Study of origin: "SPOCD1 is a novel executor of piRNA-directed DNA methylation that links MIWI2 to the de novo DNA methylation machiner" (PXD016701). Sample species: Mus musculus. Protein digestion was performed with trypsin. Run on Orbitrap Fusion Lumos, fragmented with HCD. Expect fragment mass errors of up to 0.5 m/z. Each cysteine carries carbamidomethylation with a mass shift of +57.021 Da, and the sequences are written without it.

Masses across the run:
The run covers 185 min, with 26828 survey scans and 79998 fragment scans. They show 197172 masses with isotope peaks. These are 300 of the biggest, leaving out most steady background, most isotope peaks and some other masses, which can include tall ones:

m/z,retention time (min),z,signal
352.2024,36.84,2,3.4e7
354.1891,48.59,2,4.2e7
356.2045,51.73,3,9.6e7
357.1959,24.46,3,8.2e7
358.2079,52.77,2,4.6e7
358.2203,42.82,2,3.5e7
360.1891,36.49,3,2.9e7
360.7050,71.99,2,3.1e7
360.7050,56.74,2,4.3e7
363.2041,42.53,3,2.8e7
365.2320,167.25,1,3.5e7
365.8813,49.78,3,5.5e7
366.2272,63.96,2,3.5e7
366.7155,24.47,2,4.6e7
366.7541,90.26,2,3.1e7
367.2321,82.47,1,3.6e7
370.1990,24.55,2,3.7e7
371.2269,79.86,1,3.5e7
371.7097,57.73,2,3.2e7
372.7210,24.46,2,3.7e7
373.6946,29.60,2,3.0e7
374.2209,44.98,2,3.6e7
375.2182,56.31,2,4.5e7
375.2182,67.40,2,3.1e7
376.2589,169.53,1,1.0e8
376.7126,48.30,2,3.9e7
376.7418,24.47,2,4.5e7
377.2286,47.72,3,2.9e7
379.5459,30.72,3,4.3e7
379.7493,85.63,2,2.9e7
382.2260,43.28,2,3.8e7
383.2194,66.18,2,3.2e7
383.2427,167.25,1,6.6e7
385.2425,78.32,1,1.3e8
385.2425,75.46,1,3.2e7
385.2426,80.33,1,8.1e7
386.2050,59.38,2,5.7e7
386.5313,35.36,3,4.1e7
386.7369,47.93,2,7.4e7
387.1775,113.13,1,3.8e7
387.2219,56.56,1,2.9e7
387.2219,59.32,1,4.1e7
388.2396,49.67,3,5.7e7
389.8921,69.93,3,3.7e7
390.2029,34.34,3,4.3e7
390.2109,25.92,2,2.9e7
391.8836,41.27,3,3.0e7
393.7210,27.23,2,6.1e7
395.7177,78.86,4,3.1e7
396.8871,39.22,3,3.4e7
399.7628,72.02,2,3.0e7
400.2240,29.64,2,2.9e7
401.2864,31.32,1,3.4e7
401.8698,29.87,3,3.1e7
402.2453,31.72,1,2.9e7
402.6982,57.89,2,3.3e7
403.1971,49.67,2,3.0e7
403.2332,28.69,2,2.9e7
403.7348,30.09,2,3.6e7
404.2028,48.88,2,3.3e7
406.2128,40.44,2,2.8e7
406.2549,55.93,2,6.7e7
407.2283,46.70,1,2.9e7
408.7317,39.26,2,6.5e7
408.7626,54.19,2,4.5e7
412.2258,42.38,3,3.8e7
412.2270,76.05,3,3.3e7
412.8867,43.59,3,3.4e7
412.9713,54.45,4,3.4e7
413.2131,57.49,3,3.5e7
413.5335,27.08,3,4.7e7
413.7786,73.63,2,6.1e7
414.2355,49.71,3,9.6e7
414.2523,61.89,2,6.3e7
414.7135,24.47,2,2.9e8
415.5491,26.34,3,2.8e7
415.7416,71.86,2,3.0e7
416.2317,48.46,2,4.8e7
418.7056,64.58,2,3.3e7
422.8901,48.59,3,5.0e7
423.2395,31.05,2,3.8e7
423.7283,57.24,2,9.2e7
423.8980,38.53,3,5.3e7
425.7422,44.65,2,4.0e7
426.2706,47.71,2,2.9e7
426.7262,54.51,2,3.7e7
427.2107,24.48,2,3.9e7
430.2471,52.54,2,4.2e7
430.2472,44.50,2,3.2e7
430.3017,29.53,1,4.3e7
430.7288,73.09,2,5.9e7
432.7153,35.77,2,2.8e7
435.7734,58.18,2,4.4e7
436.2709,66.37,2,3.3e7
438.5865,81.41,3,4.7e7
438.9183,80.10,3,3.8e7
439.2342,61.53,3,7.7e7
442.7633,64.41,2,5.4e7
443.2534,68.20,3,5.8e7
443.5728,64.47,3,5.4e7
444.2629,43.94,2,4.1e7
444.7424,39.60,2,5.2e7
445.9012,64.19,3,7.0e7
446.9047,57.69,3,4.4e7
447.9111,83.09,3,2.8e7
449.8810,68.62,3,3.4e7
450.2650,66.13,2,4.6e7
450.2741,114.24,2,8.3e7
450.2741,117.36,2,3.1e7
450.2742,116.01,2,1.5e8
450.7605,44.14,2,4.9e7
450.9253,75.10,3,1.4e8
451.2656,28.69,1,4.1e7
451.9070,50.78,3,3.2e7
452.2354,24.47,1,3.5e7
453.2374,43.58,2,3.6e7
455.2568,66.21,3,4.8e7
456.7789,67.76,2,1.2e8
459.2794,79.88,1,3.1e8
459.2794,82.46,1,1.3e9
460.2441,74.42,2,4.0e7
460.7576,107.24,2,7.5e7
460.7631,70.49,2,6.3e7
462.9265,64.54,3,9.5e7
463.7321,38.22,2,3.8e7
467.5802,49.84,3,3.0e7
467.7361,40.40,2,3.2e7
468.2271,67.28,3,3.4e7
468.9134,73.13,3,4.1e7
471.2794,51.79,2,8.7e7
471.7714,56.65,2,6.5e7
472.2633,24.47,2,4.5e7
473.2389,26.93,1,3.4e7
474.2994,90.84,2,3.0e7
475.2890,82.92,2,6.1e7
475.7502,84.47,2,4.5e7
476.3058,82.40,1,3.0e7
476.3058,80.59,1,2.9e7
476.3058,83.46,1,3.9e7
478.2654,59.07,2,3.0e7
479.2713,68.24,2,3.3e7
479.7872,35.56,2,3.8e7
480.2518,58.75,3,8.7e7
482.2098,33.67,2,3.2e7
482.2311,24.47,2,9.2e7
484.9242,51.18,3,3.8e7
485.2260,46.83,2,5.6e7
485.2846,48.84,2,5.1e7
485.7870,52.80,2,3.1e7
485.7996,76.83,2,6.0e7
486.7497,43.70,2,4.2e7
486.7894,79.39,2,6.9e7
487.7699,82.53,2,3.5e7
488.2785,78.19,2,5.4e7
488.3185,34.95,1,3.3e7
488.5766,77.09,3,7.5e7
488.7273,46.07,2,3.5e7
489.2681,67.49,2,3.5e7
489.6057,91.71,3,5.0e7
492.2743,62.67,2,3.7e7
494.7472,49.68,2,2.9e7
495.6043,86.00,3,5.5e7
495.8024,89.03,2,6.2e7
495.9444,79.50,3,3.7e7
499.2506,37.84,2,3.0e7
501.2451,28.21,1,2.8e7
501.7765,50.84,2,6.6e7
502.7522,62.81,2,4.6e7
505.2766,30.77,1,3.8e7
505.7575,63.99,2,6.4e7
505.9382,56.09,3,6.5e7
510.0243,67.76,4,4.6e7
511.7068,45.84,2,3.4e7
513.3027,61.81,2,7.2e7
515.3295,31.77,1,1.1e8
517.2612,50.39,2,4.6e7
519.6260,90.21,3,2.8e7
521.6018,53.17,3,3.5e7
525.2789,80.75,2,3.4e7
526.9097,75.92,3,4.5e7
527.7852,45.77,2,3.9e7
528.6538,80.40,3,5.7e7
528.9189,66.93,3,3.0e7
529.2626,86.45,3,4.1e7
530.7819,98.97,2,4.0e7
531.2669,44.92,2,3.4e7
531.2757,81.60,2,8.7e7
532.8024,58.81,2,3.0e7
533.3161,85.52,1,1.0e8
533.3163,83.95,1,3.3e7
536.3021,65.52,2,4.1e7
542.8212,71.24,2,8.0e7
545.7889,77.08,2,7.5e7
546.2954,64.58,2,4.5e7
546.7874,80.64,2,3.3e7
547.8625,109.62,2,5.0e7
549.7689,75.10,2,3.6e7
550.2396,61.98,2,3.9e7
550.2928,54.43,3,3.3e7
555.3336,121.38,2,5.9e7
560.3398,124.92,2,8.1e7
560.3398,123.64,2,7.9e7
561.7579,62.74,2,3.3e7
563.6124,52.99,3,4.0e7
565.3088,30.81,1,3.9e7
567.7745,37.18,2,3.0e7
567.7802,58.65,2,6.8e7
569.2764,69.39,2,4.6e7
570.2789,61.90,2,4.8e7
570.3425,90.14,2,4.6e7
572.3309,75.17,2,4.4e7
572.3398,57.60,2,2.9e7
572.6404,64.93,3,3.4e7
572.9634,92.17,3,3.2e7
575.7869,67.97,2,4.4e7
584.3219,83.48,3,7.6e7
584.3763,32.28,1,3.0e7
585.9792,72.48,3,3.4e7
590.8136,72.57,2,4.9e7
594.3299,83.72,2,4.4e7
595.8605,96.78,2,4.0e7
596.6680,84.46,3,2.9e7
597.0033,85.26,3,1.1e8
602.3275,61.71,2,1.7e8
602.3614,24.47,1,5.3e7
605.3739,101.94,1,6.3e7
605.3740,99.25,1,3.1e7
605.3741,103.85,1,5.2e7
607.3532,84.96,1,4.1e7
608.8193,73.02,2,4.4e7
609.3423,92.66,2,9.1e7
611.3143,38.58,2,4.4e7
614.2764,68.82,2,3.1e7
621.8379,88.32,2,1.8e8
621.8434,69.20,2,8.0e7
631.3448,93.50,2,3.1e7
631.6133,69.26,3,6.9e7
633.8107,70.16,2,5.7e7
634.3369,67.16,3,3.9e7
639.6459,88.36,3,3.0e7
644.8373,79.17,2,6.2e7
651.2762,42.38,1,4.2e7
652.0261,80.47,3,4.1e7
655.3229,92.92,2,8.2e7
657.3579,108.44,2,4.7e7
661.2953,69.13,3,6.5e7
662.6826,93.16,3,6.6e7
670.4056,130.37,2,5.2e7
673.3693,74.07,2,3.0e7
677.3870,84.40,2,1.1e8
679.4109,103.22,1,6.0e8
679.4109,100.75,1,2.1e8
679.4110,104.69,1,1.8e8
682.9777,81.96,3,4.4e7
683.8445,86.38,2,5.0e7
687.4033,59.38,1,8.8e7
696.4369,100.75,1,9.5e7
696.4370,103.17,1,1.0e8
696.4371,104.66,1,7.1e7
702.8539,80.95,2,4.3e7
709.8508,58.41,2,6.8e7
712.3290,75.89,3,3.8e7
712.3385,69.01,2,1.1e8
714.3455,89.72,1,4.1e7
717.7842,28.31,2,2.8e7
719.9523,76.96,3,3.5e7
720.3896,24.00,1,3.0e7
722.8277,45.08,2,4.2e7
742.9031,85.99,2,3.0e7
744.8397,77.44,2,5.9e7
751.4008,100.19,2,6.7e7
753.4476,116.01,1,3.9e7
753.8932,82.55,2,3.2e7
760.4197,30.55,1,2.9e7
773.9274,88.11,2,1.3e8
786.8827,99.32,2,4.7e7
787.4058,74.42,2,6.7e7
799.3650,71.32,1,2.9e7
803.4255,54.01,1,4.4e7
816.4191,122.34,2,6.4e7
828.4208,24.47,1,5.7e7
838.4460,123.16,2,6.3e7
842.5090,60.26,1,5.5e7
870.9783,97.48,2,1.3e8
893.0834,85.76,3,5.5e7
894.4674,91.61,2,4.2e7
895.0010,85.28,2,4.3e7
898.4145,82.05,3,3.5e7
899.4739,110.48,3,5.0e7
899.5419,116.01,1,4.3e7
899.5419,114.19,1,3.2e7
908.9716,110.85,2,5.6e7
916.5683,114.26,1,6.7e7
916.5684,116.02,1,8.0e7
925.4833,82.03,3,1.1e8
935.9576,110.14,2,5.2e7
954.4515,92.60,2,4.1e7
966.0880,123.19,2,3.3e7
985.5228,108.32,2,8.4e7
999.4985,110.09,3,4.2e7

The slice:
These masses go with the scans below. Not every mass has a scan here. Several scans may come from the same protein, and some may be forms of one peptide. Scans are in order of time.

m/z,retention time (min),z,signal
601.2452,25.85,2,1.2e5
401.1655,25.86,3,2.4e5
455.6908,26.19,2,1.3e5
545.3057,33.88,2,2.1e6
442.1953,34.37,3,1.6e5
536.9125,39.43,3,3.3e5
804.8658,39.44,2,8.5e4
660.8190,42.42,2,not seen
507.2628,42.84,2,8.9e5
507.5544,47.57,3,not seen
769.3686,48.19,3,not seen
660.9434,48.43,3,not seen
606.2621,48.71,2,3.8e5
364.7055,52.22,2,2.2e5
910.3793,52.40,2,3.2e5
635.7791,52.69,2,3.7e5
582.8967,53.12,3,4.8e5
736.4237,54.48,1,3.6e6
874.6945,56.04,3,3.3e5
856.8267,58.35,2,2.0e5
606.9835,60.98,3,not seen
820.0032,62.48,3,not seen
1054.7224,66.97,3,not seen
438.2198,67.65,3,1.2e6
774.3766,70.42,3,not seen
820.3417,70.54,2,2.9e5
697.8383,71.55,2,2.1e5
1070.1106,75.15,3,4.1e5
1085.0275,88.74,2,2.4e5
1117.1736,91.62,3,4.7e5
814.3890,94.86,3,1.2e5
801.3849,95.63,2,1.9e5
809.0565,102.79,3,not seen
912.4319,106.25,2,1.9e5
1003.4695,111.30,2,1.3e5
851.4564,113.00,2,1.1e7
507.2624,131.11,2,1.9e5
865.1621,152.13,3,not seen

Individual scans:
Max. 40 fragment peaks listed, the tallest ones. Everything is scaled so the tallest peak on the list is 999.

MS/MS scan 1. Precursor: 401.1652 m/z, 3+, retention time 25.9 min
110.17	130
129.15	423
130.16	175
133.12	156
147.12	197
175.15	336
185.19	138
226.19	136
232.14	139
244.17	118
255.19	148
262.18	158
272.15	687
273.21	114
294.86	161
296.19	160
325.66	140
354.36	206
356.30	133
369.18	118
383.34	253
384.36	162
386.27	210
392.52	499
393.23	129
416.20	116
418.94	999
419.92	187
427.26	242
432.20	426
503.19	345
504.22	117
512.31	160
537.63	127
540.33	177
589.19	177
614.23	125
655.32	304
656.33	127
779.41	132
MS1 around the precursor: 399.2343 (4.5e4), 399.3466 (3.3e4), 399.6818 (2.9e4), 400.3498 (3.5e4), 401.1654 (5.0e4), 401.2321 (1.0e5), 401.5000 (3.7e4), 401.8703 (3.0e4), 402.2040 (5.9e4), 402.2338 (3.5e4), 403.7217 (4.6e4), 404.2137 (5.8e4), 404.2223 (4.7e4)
First choice: GSHCEQACPR
Conf.: strong
Source protein: Multiple epidermal growth factor-like domains protein 6 (Megf6, Q80V70)
Annotated peaks: y1+ 175.15, y2+ 272.15, y3+ 432.20, y4+ 503.19, y2-NH3+ 255.19, Imm-H 110.17, y4+ iso1 504.22

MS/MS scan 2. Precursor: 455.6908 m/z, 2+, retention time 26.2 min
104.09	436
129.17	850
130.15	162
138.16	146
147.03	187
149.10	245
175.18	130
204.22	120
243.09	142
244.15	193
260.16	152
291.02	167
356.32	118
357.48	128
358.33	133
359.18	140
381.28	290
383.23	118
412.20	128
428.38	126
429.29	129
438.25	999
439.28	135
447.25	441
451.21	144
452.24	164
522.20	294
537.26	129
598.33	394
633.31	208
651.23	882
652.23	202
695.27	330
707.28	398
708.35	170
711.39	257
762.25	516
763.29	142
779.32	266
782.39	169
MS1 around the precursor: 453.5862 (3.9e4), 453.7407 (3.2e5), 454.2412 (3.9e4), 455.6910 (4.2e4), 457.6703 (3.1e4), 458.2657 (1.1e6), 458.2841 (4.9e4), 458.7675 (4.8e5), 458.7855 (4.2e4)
First choice: MQEACGSK
Conf.: very strong
Source protein: Ras GTPase-activating protein 3 (Rasa3, Q60790)
Annotated peaks: y1+ 147.03, y3+ 291.02, y4+ 451.21, y5+ 522.20, y6+ 651.23, y7+ 779.32, b2+ 260.16, y1-H2O+ 129.17, y7-NH3+ 762.25, b2-NH3+ 243.09, y6+ iso1 652.23, y7-NH3+ iso1 763.29

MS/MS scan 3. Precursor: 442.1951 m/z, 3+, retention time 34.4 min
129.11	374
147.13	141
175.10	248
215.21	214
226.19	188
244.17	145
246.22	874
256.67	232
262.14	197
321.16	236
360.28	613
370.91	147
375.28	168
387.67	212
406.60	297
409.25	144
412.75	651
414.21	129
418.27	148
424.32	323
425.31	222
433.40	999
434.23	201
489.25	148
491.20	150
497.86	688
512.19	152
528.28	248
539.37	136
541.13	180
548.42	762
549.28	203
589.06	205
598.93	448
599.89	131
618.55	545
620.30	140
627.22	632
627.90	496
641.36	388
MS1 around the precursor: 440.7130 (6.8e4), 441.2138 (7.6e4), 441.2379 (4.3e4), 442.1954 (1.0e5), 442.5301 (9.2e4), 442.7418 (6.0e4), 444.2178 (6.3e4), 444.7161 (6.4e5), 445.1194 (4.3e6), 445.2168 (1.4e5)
First choice: AGTTCDLDCRR
Conf.: very strong
Source protein: Multiple epidermal growth factor-like domains protein 6 (Megf6, Q80V70)
Annotated peaks: y1+ 175.10, y8++ 548.42, y9++ 598.93, y10++ 627.22, b2+ 129.11, b5++ 246.22, y5++ or b7++ 360.28, y3+ or b5+ 491.20, y7++ or b9++ 497.86

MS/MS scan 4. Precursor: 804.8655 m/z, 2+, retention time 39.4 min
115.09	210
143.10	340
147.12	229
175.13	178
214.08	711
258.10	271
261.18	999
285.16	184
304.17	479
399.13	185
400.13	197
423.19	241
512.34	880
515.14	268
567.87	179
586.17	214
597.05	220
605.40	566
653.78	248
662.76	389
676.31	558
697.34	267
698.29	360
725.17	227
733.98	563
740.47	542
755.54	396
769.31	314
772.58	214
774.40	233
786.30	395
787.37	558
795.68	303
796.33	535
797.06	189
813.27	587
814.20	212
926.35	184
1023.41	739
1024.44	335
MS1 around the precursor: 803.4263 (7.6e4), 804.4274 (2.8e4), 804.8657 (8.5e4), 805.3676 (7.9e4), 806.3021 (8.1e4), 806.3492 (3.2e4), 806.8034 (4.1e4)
First choice: AAAADGEPLHNEEER
Conf.: very strong
Source protein: DDRGK domain-containing protein 1 (Ddrgk1, Q80WW9)
Annotated peaks: y1+ 175.13, y2+ 304.17, y5+ 676.31, y6+ 813.27, y7+ 926.35, y8+ 1023.41, y8++ 512.34, y10++ 605.40, y11++ 662.76, y12++ 698.29, y13++ 733.98, y14++ 769.31, b2+ 143.10, b3+ 214.08, b4+ 285.16, b5+ 400.13, b7+ 586.17, y9-H2O++ 567.87, a2+ 115.09, y11-H2O++ or b13++ 653.78, prec-H2O++ 795.68, y6+ iso1 814.20, y8+ iso1 1024.44

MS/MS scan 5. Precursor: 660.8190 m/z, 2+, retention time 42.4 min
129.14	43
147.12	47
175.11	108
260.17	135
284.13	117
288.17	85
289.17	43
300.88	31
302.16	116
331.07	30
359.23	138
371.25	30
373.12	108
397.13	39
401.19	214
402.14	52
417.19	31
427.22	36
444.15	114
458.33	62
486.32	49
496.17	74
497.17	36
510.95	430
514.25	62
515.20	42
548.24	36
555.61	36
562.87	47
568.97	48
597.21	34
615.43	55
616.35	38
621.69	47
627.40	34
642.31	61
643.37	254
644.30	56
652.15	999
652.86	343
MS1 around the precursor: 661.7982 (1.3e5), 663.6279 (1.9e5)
First choice: QGDSCESIIRR
Conf.: very strong
Source protein: Leucine--tRNA ligase, cytoplasmic (Lars1, Q8BMJ2)
Annotated peaks: y1+ 175.11, y2+ 331.07, y3+ 444.15, y8++ 510.95, b3+ 300.88, b5+ 548.24, y3-NH3+ 427.22, y5-NH3+ 627.40, b3-NH3+ 284.13, prec-H2O++ 652.15

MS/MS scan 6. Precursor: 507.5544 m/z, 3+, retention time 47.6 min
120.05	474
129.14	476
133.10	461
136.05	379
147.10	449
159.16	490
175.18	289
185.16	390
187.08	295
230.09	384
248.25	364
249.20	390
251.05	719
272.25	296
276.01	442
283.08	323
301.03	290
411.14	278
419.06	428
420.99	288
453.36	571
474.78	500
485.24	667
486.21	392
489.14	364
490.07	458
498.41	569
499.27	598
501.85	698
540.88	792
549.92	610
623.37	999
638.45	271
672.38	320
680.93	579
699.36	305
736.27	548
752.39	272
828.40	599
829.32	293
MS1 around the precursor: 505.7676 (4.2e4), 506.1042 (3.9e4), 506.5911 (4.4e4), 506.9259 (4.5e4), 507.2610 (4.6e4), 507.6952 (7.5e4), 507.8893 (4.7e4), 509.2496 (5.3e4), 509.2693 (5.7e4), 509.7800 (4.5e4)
First choice: CDFEGCNKVYTK
Conf.: very strong
Source protein: Krueppel-like factor 12 (Klf12, O35738)
Annotated peaks: y1+ 147.10, y2+ 248.25, y3+ 411.14, y5+ 638.45, y6+ 752.39, y8++ 485.24, y9++ 549.92, y10++ 623.37, y11++ 680.93, b2+ 276.01, y1-H2O+ 129.14, a1+ 133.10, prec-H2O+++ 501.85, Imm-F 120.05, Imm-Y 136.05

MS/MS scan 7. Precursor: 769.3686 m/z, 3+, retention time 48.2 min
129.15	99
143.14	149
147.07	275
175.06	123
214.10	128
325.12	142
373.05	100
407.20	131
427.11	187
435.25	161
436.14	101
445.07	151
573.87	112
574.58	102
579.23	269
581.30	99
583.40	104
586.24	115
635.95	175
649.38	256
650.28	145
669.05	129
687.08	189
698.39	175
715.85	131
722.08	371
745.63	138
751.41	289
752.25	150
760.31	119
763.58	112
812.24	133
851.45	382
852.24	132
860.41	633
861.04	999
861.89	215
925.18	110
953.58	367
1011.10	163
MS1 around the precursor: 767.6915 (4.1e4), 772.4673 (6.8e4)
First choice: AAAADGEPLHNEEERAGAGQVGR with an M+1 precursor
Conf.: very strong
Source protein: DDRGK domain-containing protein 1 (Ddrgk1, Q80WW9)
Annotated peaks: y1+ 175.06, y13++ 687.08, y15++ 812.24, y17++ 925.18, y18++ 953.58, y19++ 1011.10, y21+++ 722.08, y22+++ 745.63, b2+ 143.14, b3+ 214.10, b7+ 586.24, y8-NH3+ or y20+++ 698.39

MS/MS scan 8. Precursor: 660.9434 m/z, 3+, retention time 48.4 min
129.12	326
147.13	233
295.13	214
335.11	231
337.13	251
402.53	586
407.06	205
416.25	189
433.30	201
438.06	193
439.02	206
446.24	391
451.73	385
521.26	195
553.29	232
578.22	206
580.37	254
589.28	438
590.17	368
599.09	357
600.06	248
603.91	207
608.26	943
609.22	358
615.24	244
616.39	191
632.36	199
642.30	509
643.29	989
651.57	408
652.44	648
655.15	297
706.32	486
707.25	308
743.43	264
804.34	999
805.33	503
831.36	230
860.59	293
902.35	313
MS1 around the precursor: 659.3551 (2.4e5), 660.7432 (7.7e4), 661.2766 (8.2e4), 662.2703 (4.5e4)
First choice: CTCRPGVACDPVSGECR
Conf.: very strong
Source protein: Multiple epidermal growth factor-like domains protein 6 (Megf6, Q80V70)
Annotated peaks: y2+ 335.11, y4+ 521.26, y5+ 608.26, y7+ 804.34, y15++ 860.59, b4+ 578.22, b7+ 831.36, b7++ 416.25, b8+ 902.35, b8++ 451.73, b10++ 589.28, b10-H2O++ 580.37, prec-H2O+++ 655.15, y5+ iso1 609.22, y7+ iso1 805.33

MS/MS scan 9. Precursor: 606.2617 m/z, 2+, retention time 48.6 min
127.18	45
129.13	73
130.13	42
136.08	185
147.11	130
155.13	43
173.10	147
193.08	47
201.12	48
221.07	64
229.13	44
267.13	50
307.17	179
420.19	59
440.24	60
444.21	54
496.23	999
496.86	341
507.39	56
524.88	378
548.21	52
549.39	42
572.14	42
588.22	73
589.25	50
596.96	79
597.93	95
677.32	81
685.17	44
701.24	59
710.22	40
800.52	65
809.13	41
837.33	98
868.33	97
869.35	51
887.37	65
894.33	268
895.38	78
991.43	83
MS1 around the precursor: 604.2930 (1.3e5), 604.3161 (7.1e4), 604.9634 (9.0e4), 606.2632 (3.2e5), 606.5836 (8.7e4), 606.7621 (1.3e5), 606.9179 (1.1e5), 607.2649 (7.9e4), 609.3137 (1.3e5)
First choice: YGPGCEQICK
Conf.: very strong
Source protein: Multiple epidermal growth factor-like domains protein 6 (Megf6, Q80V70)
Annotated peaks: y1+ 147.11, y2+ 307.17, y3+ 420.19, y4+ 548.21, y5+ 677.32, y6+ 837.33, y7+ 894.33, y8+ 991.43, y8++ 496.23, y9++ 524.88, b2+ 221.07, y1-H2O+ 129.13, b8-H2O+ 887.37, a2+ 193.08, y7+ iso1 895.38

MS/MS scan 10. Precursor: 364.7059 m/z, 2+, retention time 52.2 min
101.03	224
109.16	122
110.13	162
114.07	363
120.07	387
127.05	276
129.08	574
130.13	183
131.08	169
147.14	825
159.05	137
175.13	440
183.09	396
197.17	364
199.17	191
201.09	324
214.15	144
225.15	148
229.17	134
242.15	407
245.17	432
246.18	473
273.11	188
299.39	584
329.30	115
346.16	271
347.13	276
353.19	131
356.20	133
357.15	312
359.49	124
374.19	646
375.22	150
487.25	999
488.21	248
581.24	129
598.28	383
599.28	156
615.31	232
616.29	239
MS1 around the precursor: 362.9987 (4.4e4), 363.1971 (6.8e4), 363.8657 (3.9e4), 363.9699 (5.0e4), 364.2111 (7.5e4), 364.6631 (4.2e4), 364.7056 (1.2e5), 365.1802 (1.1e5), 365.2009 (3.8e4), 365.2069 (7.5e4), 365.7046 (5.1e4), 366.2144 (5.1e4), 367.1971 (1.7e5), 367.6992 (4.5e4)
First choice: QIGTGPR
Conf.: very weak
Next best: IPGSQAR (very weak)
The fragments do not clearly separate these candidates.
Source protein: Trace amine-associated receptor 4 (Taar4, Q5QD15), if the peptide is right
Annotated peaks for the leading candidate: y1+ 175.13, y3+ 329.30, y5+ 487.25, b2+ 242.15, b3+ 299.39, b2-NH3+ 225.15, a1+ 101.03, a2+ 214.15, y5+ iso1 488.21

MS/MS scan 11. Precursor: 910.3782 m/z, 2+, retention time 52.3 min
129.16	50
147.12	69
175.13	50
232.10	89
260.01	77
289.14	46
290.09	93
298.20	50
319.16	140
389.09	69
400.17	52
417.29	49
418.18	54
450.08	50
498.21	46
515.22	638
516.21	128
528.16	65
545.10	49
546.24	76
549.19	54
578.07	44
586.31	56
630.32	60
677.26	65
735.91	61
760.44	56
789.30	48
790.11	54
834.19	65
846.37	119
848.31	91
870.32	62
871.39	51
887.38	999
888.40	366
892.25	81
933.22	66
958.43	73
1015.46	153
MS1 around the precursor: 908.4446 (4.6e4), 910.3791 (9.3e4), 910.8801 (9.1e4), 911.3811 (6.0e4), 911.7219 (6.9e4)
First choice: VCECQQGAPCDPVSGR
Conf.: very strong
Source protein: Multiple epidermal growth factor-like domains protein 6 (Megf6, Q80V70)
Annotated peaks: y1+ 175.13, y3+ 319.16, y4+ 418.18, y5+ 515.22, y6+ 630.32, y8+ 887.38, y9+ 958.43, y10+ 1015.46, b2+ 260.01, b3+ 389.09, b4+ 549.19, b5+ 677.26, b8+ 933.22, y4-H2O+ 400.17, y5-NH3+ 498.21, y8-NH3+ 870.32, y2+ or a2+ 232.10, y5+ iso1 516.21, y8+ iso1 888.40

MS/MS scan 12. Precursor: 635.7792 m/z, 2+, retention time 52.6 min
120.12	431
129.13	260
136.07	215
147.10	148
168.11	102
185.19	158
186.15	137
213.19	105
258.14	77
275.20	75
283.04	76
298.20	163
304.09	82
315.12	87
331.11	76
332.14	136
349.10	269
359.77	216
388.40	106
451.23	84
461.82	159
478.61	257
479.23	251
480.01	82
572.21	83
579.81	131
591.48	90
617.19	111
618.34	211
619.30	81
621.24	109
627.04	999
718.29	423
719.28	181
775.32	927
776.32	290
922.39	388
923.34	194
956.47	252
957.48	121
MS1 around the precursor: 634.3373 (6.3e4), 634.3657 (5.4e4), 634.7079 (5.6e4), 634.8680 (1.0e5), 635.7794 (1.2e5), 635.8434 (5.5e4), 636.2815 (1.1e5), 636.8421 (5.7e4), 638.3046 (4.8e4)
First choice: QGYFGPGCEQK
Conf.: very strong
Source protein: Multiple epidermal growth factor-like domains protein 6 (Megf6, Q80V70)
Annotated peaks: y1+ 147.10, y2+ 275.20, y5+ 621.24, y6+ 718.29, y6++ 359.77, y7+ 775.32, y7++ 388.40, y8+ 922.39, y8++ 461.82, y10++ 572.21, b3+ 349.10, y1-H2O+ 129.13, y2-NH3+ 258.14, b2-H2O+ 168.11, b3-H2O+ 331.11, b3-NH3+ 332.14, b4-NH3+ 479.23, prec-H2O++ 627.04, Imm-F 120.12, Imm-Y 136.07, y6+ iso1 719.28, y7+ iso1 776.32, y8+ iso1 923.34

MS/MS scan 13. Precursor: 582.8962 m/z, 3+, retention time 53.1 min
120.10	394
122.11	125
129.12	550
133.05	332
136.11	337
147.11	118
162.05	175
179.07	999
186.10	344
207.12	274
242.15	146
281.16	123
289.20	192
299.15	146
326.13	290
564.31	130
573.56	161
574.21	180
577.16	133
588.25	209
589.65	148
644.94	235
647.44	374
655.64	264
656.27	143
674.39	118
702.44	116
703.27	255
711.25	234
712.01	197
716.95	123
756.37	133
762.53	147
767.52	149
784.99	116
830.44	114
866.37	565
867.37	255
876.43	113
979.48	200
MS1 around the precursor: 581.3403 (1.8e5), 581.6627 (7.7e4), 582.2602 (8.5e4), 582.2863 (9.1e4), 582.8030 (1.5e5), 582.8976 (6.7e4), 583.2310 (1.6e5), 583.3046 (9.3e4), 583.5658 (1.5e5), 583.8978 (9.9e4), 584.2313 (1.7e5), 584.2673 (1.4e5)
First choice: LKGMKDDDCDDQFC
Conf.: strong
Source protein: Beta-arrestin-2 (Arrb2, Q91YI4)
Annotated peaks: y1+ 179.07, y2+ 326.13, b2+ 242.15, b3+ 299.15, b10++ 589.65, b11++ 647.44, b12++ 711.25, b13++ 784.99, b3-H2O+ 281.16, b6-NH3+ 656.27, b12-H2O++ 702.44, prec-H2O+++ 577.16, Imm-F 120.10

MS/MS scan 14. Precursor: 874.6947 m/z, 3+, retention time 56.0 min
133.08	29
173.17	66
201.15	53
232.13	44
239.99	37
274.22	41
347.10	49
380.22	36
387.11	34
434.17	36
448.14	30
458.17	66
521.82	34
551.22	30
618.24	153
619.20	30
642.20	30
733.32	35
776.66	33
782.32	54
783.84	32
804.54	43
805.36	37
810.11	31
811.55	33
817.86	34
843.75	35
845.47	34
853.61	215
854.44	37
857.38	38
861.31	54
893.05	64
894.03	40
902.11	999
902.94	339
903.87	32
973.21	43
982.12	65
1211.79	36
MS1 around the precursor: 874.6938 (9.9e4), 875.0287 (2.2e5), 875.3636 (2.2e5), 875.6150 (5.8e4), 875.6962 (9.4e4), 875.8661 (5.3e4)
First choice: VTGECLCPPGKTGEDCGADCPEGR
Conf.: very strong
Source protein: Multiple epidermal growth factor-like domains protein 6 (Megf6, Q80V70)
Annotated peaks: y2+ 232.13, y4+ 458.17, y5+ 618.24, y6+ 733.32, y8+ 861.31, y16++ 853.61, y17++ 902.11, y18++ 982.12, b2+ 201.15, b4+ 387.11, a2+ 173.17, y5+ iso1 619.20

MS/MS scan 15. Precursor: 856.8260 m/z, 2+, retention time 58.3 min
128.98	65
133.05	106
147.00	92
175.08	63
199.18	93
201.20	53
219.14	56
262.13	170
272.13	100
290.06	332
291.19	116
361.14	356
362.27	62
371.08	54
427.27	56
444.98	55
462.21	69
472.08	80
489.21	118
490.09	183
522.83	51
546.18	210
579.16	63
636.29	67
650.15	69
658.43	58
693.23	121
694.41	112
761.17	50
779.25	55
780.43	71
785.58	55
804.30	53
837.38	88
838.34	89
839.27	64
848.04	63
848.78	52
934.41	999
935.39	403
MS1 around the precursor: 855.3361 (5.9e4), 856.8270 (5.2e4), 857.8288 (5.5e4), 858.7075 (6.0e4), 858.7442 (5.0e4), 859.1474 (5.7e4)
First choice: CEAECEPGSFGPGCR
Conf.: very strong
Source protein: Multiple epidermal growth factor-like domains protein 6 (Megf6, Q80V70)
Annotated peaks: y1+ 175.08, y4+ 489.21, y5+ 546.18, y6+ 693.23, y7+ 780.43, y8+ 837.38, y9+ 934.41, b2+ 290.06, b3+ 361.14, b4+ 490.09, b5+ 650.15, b6+ 779.25, b2-H2O+ 272.13, b4-H2O+ 472.08, b6-H2O+ 761.17, a1+ 133.05, a2+ 262.13, a4+ 462.21, prec-H2O++ 848.04, b3+ iso1 362.27, y9+ iso1 935.39

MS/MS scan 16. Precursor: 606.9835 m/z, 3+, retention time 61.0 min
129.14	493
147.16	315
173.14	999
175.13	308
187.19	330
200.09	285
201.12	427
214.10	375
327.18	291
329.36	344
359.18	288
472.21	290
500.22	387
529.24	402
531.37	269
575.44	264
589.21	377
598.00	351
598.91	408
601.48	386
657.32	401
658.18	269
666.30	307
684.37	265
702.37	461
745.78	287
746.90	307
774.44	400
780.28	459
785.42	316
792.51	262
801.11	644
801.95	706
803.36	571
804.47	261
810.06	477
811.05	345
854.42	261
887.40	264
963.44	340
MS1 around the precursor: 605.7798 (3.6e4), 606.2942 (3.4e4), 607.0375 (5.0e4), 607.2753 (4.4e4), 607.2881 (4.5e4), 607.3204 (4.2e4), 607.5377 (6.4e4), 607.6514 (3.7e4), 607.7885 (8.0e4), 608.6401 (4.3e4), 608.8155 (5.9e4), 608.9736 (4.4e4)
First choice: KAETVQQACTTELALR
Conf.: very strong
Source protein: DNA fragmentation factor subunit alpha (Dffa, O54786)
Annotated peaks: y1+ 175.13, y3+ 359.18, y4+ 472.21, y6+ 702.37, y7+ 803.36, y8+ 963.44, y13++ 745.78, b2+ 200.09, b5+ 529.24, b6+ 657.32, b6++ 329.36, b7+ 785.42, y6-H2O+ 684.37, y7+ iso1 804.47

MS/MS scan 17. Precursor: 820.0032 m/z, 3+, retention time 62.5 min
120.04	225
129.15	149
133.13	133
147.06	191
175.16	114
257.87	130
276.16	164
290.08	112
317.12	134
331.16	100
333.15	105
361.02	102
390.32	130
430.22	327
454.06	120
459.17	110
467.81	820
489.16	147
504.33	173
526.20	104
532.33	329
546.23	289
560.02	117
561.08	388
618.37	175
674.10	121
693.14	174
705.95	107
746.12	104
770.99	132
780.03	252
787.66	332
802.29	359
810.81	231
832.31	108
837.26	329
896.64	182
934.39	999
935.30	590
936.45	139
Compared with scan 15, the neutral mass is about 745.35 Da heavier. Recurring here: scan 15's y1+, y4+, y5+, y6+, y8+ and y9+.
First choice: AGFQGERCEAECEPGSFGPGCR
Conf.: very strong
Source protein: Multiple epidermal growth factor-like domains protein 6 (Megf6, Q80V70)
Annotated peaks: y1+ 175.16, y4+ 489.16, y5+ 546.23, y6+ 693.14, y8+ 837.26, y9+ 934.39, y9++ 467.81, y10++ 532.33, b2+ 129.15, b3+ 276.16, b7+ 746.12, b11++ 618.37, y2-H2O+ 317.12, b14-H2O++ 802.29, Imm-F 120.04, y9+ iso1 935.30

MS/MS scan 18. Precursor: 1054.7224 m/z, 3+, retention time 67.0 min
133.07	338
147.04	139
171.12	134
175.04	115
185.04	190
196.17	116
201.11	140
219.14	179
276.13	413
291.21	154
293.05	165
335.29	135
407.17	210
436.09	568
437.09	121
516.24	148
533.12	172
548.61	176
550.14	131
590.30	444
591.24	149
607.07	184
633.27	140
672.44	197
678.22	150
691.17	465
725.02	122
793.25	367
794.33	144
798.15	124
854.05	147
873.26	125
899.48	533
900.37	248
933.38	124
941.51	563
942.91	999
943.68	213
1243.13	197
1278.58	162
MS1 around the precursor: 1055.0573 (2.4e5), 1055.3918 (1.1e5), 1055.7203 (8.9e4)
First choice: CDCGGGADCDPISGQCHCVDSYTGPTCR
Conf.: very strong
Source protein: Multiple epidermal growth factor-like domains protein 6 (Megf6, Q80V70)
Annotated peaks: y1+ 175.04, y2+ 335.29, y4+ 533.12, y5+ 590.30, y6+ 691.17, y8+ 941.51, y15++ 899.48, y16++ 942.91, y21++ 1243.13, b2+ 276.13, b5+ 550.14, b6+ 607.07, b7+ 678.22, b8+ 793.25, y4-NH3+ 516.24, a1+ 133.07, y3+ or b3+ 436.09, y22++ or b12+ 1278.58, y5+ iso1 591.24, b8+ iso1 794.33

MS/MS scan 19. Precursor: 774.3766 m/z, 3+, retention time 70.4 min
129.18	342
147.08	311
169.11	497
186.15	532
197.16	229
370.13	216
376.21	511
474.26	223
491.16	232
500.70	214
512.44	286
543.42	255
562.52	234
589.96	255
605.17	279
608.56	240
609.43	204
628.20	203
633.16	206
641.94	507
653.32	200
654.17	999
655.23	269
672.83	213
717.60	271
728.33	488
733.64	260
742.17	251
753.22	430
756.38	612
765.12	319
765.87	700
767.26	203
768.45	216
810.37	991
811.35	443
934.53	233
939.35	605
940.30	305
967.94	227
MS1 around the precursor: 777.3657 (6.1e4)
First choice: GQTTGKGPPQSPVFEGVYN(deam)NSR
Conf.: strong
Source protein: Ataxin-2-like protein (Atxn2l, Q7TQH0)
Annotated peaks: y3+ 376.21, y4+ 491.16, y5+ 654.17, y6+ 753.22, y7+ 810.37, y8+ 939.35, y11++ 641.94, y18++ 967.94, b2+ 186.15, b15++ 756.38, y4-NH3+ 474.26, b4-H2O+ 370.13, b10-H2O+ 934.53, prec-H2O+++ 768.45, y5+ iso1 655.23, y7+ iso1 811.35, y8+ iso1 940.30

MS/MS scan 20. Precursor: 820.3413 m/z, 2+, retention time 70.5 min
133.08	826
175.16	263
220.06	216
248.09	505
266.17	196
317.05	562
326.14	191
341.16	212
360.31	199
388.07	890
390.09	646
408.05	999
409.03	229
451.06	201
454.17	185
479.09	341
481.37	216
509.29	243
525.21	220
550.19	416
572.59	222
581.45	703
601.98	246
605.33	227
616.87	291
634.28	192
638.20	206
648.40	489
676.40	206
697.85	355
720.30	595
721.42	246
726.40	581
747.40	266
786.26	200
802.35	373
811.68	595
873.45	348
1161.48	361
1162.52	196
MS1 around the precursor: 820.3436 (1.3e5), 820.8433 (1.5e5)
First choice: CSCAPGWTGLSCQR
Conf.: strong
Source protein: Multiple epidermal growth factor-like domains protein 6 (Megf6, Q80V70)
Annotated peaks: y1+ 175.16, y4+ 550.19, y6+ 720.30, y10+ 1161.48, y10++ 581.45, y11++ 616.87, b2+ 248.09, b3+ 408.05, b4+ 479.09, b3-H2O+ 390.09, a1+ 133.08, a2+ 220.06, a4+ 451.06, prec-H2O++ 811.68, b3+ iso1 409.03, y6+ iso1 721.42, y10+ iso1 1162.52

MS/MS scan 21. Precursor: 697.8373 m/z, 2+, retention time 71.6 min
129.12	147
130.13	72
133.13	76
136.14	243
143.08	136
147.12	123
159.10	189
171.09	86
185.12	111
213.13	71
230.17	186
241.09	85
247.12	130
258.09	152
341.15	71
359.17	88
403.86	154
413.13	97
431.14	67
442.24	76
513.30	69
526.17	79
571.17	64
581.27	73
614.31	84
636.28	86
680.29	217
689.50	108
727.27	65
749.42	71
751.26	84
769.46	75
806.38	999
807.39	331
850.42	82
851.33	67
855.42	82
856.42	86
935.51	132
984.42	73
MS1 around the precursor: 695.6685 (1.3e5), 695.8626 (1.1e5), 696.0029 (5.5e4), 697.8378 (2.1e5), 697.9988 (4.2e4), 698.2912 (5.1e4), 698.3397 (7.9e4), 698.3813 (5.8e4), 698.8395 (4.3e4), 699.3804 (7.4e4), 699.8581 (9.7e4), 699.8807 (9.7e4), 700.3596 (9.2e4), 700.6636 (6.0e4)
First choice: WATTEPQFTASR
Conf.: strong
Source protein: 5-cytosine rRNA methyltransferase NSUN4 (Nsun4, Q9CZ57)
Annotated peaks: y5+ 581.27, y7+ 806.38, y7++ 403.86, y8+ 935.51, b2+ 258.09, b3+ 359.17, b3-H2O+ 341.15, b4-H2O+ 442.24, b5-H2O+ 571.17, a2+ 230.17, y7+ iso1 807.39

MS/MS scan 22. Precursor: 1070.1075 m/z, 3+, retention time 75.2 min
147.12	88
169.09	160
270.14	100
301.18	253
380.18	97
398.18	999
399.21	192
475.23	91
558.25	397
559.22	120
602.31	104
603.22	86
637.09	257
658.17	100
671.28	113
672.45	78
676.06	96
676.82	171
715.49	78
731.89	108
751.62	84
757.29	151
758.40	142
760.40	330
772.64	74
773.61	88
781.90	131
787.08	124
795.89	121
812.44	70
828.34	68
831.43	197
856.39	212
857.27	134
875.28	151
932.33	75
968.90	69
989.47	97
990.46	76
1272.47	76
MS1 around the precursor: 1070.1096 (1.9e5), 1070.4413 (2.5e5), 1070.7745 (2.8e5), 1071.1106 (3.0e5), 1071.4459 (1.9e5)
First choice: FGPSCAHVCTCGQGAACDPVSGTCICPPGK
Conf.: very strong
Source protein: Multiple epidermal growth factor-like domains protein 6 (Megf6, Q80V70)
Annotated peaks: y1+ 147.12, y3+ 301.18, y4+ 398.18, y5+ 558.25, y6+ 671.28, y8+ 932.33, y9+ 989.47, y12+ 1272.47, y12++ 637.09, b7+ 757.29, b8+ 856.39, b13++ 731.89, b14++ 760.40, b15++ 795.89, b18++ 968.90, y4-H2O+ 380.18, b6-H2O+ 602.31, b15-H2O++ 787.08, a8+ 828.34, y7+ or b16++ 831.43, y4+ iso1 399.21, b8+ iso1 857.27, y9+ iso1 990.46

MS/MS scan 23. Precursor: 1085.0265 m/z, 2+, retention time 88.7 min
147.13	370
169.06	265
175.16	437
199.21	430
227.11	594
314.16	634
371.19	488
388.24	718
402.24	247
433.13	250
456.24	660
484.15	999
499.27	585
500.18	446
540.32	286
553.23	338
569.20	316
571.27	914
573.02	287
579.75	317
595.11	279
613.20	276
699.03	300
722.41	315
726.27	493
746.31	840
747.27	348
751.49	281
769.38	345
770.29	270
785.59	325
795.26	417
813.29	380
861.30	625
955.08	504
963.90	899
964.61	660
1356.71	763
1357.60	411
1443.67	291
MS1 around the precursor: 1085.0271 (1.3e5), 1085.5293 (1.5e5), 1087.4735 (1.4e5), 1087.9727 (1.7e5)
First choice: LEPESGLSPTPSLDCSPNLR
Conf.: very strong
Source protein: 5-cytosine rRNA methyltransferase NSUN4 (Nsun4, Q9CZ57)
Annotated peaks: y1+ 175.16, y3+ 402.24, y4+ 499.27, y6+ 746.31, y7+ 861.30, y10++ 579.75, y12+ 1356.71, y13+ 1443.67, y13++ 722.41, y18++ 963.90, b6+ 613.20, b7+ 726.27, b8+ 813.29, b6-H2O+ 595.11, b8-H2O+ 795.26, y6+ iso1 747.27, y12+ iso1 1357.60

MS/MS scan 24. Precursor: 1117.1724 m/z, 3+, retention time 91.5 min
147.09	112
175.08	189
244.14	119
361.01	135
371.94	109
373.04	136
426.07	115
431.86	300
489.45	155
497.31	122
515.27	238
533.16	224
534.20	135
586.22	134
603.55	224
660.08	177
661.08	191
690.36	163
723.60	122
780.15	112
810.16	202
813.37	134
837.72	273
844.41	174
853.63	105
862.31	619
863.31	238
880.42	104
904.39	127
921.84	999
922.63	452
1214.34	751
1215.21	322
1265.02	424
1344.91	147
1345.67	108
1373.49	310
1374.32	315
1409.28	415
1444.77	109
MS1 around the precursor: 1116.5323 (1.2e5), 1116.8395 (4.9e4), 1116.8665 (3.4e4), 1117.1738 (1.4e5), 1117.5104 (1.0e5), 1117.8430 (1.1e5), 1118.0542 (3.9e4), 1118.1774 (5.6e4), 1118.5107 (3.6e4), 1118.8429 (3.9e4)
First choice: ASSDTAAGCTPCTGGLPAN(deam)IQLDIDGDRETER
Conf.: very weak
Source protein: Ras GTPase-activating protein 3 (Rasa3, Q60790), if the peptide is right
Annotated peaks: y1+ 175.08, y5+ 690.36, y7+ 862.31, y7++ 431.86, y8++ 489.45, y10++ 603.55, y11++ 660.08, y16++ 921.84, y22++ 1214.34, y22+++ 810.16, y23++ 1265.02, y24++ 1344.91, y25++ 1373.49, y26++ 1409.28, y27++ 1444.77, b4+ 361.01, b6+ 533.16, b8+ 661.08, y7-H2O+ 844.41, b6-H2O+ 515.27, b7-H2O+ 586.22, b10-H2O+ 904.39, y7+ iso1 863.31

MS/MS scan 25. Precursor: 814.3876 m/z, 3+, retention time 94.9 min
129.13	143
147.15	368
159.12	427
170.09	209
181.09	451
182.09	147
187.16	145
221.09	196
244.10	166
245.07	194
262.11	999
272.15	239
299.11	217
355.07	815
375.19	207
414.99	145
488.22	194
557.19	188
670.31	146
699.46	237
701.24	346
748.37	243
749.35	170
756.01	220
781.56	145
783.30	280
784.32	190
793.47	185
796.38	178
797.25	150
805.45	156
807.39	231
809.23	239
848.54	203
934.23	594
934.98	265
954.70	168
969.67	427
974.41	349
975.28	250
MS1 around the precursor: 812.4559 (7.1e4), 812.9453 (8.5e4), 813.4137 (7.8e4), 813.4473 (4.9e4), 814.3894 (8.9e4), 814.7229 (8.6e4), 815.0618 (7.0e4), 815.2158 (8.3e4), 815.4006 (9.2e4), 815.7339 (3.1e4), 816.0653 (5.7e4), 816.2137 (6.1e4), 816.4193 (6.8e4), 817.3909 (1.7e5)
First choice: NM(ox)IEAGDALIYMEPEKQVMSR
Conf.: strong
Source protein: a variant or close relative of Leucine--tRNA ligase, cytoplasmic (Lars1, Q8BMJ2)
Annotated peaks: y6+ 748.37, y8+ 974.41, y11++ 699.46, y12++ 756.01, y16++ 934.23, y17++ 969.67, b12++ 670.31, b14++ 783.30, b5-H2O+ 557.19, y2-H2O+ or b2-H2O+ 244.10, b2-NH3+ or y2-NH3+ 245.07, y2+ or b2+ 262.11, b3+ or y3-H2O+ 375.19, y8+ iso1 975.28

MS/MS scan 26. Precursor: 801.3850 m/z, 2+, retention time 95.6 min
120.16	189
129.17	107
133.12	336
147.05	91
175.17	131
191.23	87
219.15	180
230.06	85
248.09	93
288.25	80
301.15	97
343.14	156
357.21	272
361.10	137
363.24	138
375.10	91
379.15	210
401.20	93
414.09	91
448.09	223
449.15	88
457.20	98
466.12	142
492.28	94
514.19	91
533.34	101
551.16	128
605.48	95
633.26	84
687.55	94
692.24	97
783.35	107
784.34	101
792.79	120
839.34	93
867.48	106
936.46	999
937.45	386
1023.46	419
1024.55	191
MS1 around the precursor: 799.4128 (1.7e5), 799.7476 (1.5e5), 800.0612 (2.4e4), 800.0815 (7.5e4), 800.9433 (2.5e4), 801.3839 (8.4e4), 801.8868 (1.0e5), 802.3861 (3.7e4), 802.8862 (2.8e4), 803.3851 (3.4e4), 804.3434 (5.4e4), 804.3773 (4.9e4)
First choice: FACSISPFSIESTR
Conf.: very strong
Source protein: Krueppel-like factor 12 (Klf12, O35738)
Annotated peaks: y1+ 175.17, y3+ 363.24, y4+ 492.28, y7+ 839.34, y8+ 936.46, y9+ 1023.46, b2+ 219.15, b3+ 379.15, b4+ 466.12, b3-H2O+ 361.10, b4-H2O+ 448.09, a2+ 191.23, y6+ or y12++ 692.24, b4-H2O+ iso1 449.15, y8+ iso1 937.45, y9+ iso1 1024.55

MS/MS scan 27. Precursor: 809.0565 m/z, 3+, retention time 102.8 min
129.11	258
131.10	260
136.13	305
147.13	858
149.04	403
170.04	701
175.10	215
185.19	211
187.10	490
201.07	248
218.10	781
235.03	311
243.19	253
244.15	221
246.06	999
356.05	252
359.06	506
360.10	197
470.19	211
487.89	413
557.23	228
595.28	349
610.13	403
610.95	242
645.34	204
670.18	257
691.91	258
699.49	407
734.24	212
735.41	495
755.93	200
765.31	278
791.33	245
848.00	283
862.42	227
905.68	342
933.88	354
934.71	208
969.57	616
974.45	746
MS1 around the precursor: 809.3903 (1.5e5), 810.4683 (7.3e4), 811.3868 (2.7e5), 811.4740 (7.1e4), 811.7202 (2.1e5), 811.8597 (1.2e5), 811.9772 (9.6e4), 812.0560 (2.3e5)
Against scan 25, the neutral mass is about 15.99 Da lighter. Shared peaks include scan 25's y8+, y11++, y12++, y16++ and y17++.
First choice: NMIEAGDALIYMEPEKQVMSR
Conf.: very strong
Source protein: a variant or close relative of Leucine--tRNA ligase, cytoplasmic (Lars1, Q8BMJ2)
Annotated peaks: y1+ 175.10, y8+ 974.45, y11++ 699.49, y12++ 755.93, y14++ 848.00, y15++ 905.68, y16++ 933.88, y17++ 969.57, b2+ 246.06, b3+ 359.06, b4-H2O+ 470.19, a2+ 218.10, y8++ or b4+ 487.89, Imm-Y 136.13

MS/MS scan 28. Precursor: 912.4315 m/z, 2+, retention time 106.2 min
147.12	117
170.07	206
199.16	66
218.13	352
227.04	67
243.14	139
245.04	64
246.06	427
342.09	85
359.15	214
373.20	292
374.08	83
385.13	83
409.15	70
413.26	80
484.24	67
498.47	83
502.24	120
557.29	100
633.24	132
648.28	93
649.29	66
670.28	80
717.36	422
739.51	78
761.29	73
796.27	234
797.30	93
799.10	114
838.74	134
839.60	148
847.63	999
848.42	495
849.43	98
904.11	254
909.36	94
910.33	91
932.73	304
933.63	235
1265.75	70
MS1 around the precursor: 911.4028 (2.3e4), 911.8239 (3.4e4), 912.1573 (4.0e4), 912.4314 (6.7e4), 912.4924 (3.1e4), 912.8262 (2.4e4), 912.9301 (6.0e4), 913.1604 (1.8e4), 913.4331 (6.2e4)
Compared with scan 27, this peptide measures about 601.30 Da lighter. Recurring here: that scan's b2+ and b3+. Moved by the same mass: scan 27's y8+ to 373.20 (y3+ here).
First choice: NMIEAGDALIYMEPEK
Conf.: very strong
Source protein: a variant or close relative of Leucine--tRNA ligase, cytoplasmic (Lars1, Q8BMJ2)
Annotated peaks: y1+ 147.12, y3+ 373.20, y4+ 502.24, y5+ 633.24, y6+ 796.27, y7+ 909.36, y11+ 1265.75, b2+ 246.06, b3+ 359.15, y4-H2O+ 484.24, b3-NH3+ 342.09, a2+ 218.13, y3+ iso1 374.08, y6+ iso1 797.30

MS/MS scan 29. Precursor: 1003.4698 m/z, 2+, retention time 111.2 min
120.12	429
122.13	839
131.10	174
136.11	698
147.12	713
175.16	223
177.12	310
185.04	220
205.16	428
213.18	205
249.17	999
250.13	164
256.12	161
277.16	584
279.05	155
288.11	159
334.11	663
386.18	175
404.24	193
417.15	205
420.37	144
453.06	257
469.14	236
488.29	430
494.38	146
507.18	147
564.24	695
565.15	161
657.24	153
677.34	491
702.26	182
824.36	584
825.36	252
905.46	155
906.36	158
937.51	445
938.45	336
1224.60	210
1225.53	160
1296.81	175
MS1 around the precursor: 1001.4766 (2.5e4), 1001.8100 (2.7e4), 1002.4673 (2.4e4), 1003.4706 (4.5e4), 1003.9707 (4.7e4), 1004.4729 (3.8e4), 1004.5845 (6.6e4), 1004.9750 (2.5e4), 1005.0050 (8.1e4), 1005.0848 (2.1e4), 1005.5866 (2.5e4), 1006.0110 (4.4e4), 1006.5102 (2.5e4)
First choice: YIGFETAN(deam)GDIFICTQR
Conf.: strong
Source protein: Leucine--tRNA ligase, cytoplasmic (Lars1, Q8BMJ2)
Annotated peaks: y1+ 175.16, y3+ 404.24, y4+ 564.24, y5+ 677.34, y6+ 824.36, y7+ 937.51, y10+ 1224.60, b2+ 277.16, b3+ 334.11, y3-H2O+ 386.18, a2+ 249.17, Imm-F 120.12, y4+ iso1 565.15, y6+ iso1 825.36, y7+ iso1 938.45, y10+ iso1 1225.53

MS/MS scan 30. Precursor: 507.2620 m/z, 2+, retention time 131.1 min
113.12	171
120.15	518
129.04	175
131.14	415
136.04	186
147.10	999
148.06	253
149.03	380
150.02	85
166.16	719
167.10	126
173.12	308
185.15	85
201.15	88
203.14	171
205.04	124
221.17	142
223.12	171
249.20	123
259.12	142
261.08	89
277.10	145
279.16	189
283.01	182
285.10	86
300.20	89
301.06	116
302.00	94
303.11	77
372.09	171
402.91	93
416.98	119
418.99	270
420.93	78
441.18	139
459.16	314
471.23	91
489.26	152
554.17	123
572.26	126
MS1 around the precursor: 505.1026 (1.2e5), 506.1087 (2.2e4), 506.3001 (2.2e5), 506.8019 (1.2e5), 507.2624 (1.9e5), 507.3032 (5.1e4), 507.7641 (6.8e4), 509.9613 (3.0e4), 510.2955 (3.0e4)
First choice: M(ox)MFKEALK
Conf.: moderate
Next best: MM(ox)FKEALK (very weak)
These differ only in where the modification sits.
Source protein: Leucine--tRNA ligase, cytoplasmic (Lars1, Q8BMJ2)
Annotated peaks for the leading candidate: y1+ 147.10, b2+ 279.16, b4+ 554.17, y1-H2O+ 129.04, b2-H2O+ 261.08, Imm-F 120.15

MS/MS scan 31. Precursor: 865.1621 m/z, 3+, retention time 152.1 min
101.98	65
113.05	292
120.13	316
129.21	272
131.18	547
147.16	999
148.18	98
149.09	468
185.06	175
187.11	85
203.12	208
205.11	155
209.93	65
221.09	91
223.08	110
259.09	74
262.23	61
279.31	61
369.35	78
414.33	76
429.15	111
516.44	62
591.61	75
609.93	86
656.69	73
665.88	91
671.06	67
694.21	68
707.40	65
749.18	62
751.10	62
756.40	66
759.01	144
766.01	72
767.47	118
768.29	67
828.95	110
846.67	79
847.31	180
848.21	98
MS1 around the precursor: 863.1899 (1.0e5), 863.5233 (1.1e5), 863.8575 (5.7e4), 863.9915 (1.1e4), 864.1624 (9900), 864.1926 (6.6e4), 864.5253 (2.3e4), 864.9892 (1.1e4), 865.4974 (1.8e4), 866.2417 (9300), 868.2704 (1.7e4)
First choice: unidentified

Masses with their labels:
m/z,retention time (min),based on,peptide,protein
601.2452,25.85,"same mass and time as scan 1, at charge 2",GSHCEQACPR,Megf6
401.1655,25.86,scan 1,GSHCEQACPR,Megf6
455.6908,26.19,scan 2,MQEACGSK,Rasa3
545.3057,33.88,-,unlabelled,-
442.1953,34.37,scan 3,AGTTCDLDCRR,Megf6
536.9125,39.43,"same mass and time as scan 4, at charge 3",AAAADGEPLHNEEER,Ddrgk1
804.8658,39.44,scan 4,AAAADGEPLHNEEER,Ddrgk1
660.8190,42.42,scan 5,QGDSCESIIRR,Lars1
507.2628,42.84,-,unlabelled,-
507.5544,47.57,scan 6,CDFEGCNKVYTK,Klf12
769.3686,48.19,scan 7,AAAADGEPLHNEEERAGAGQVGR with an M+1 precursor,Ddrgk1
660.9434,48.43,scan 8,CTCRPGVACDPVSGECR,Megf6
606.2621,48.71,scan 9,YGPGCEQICK,Megf6
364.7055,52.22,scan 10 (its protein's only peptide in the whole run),QIGTGPR (only a guess),"Taar4, if the peptide is right (rests on one peptide)"
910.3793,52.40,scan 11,VCECQQGAPCDPVSGR,Megf6
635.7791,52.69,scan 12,QGYFGPGCEQK,Megf6
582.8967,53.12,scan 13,LKGMKDDDCDDQFC,Arrb2
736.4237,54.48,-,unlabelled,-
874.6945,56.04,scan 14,VTGECLCPPGKTGEDCGADCPEGR,Megf6
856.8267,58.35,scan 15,CEAECEPGSFGPGCR,Megf6
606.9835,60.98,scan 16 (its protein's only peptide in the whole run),KAETVQQACTTELALR,Dffa (rests on one peptide)
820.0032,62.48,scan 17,AGFQGERCEAECEPGSFGPGCR,Megf6
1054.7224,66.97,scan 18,CDCGGGADCDPISGQCHCVDSYTGPTCR,Megf6
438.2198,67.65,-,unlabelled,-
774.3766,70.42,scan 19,GQTTGKGPPQSPVFEGVYN(deam)NSR,Atxn2l
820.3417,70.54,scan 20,CSCAPGWTGLSCQR,Megf6
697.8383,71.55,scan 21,WATTEPQFTASR,Nsun4
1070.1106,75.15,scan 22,FGPSCAHVCTCGQGAACDPVSGTCICPPGK,Megf6
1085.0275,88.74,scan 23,LEPESGLSPTPSLDCSPNLR,Nsun4
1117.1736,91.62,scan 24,ASSDTAAGCTPCTGGLPAN(deam)IQLDIDGDRETER (only a guess),"Rasa3, if the peptide is right"
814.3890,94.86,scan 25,NM(ox)IEAGDALIYMEPEKQVMSR,a variant or close relative of Lars1
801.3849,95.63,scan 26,FACSISPFSIESTR,Klf12
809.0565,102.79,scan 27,NMIEAGDALIYMEPEKQVMSR,a variant or close relative of Lars1
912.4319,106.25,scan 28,NMIEAGDALIYMEPEK,a variant or close relative of Lars1
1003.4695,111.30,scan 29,YIGFETAN(deam)GDIFICTQR,Lars1
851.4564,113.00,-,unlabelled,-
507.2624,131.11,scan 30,M(ox)MFKEALK (site uncertain),Lars1
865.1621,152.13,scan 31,unlabelled,-

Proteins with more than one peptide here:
- Scans 1, 3, 8, 9, 11, 12, 14, 15, 17, 18, 20 and 22: 12 peptides of Multiple epidermal growth factor-like domains protein 6 (Megf6, Q80V70). These scans cover residues 677-698, 701-717, 756-779, 847-860, 908-918, 1157-1166, 1256-1265, 1299-1328, 1435-1450, 1501-1511 and 1522-1549 of its 1572 residues.
- Scans 4 and 7: 2 peptides of DDRGK domain-containing protein 1 (Ddrgk1, Q80WW9). These scans cover residues 28-50 of its 315 residues.
- Scans 5, 25, 27, 28, 29 and 30: 5 peptides of Leucine--tRNA ligase, cytoplasmic (Lars1, Q8BMJ2) or of its close relatives.
- Scans 6 and 26: 2 peptides of Krueppel-like factor 12 (Klf12, O35738). These scans cover residues 288-301 and 319-330 of its 402 residues.
- Scans 21 and 23: 2 peptides of 5-cytosine rRNA methyltransferase NSUN4 (Nsun4, Q9CZ57). These scans cover residues 31-42 and 108-127 of its 381 residues.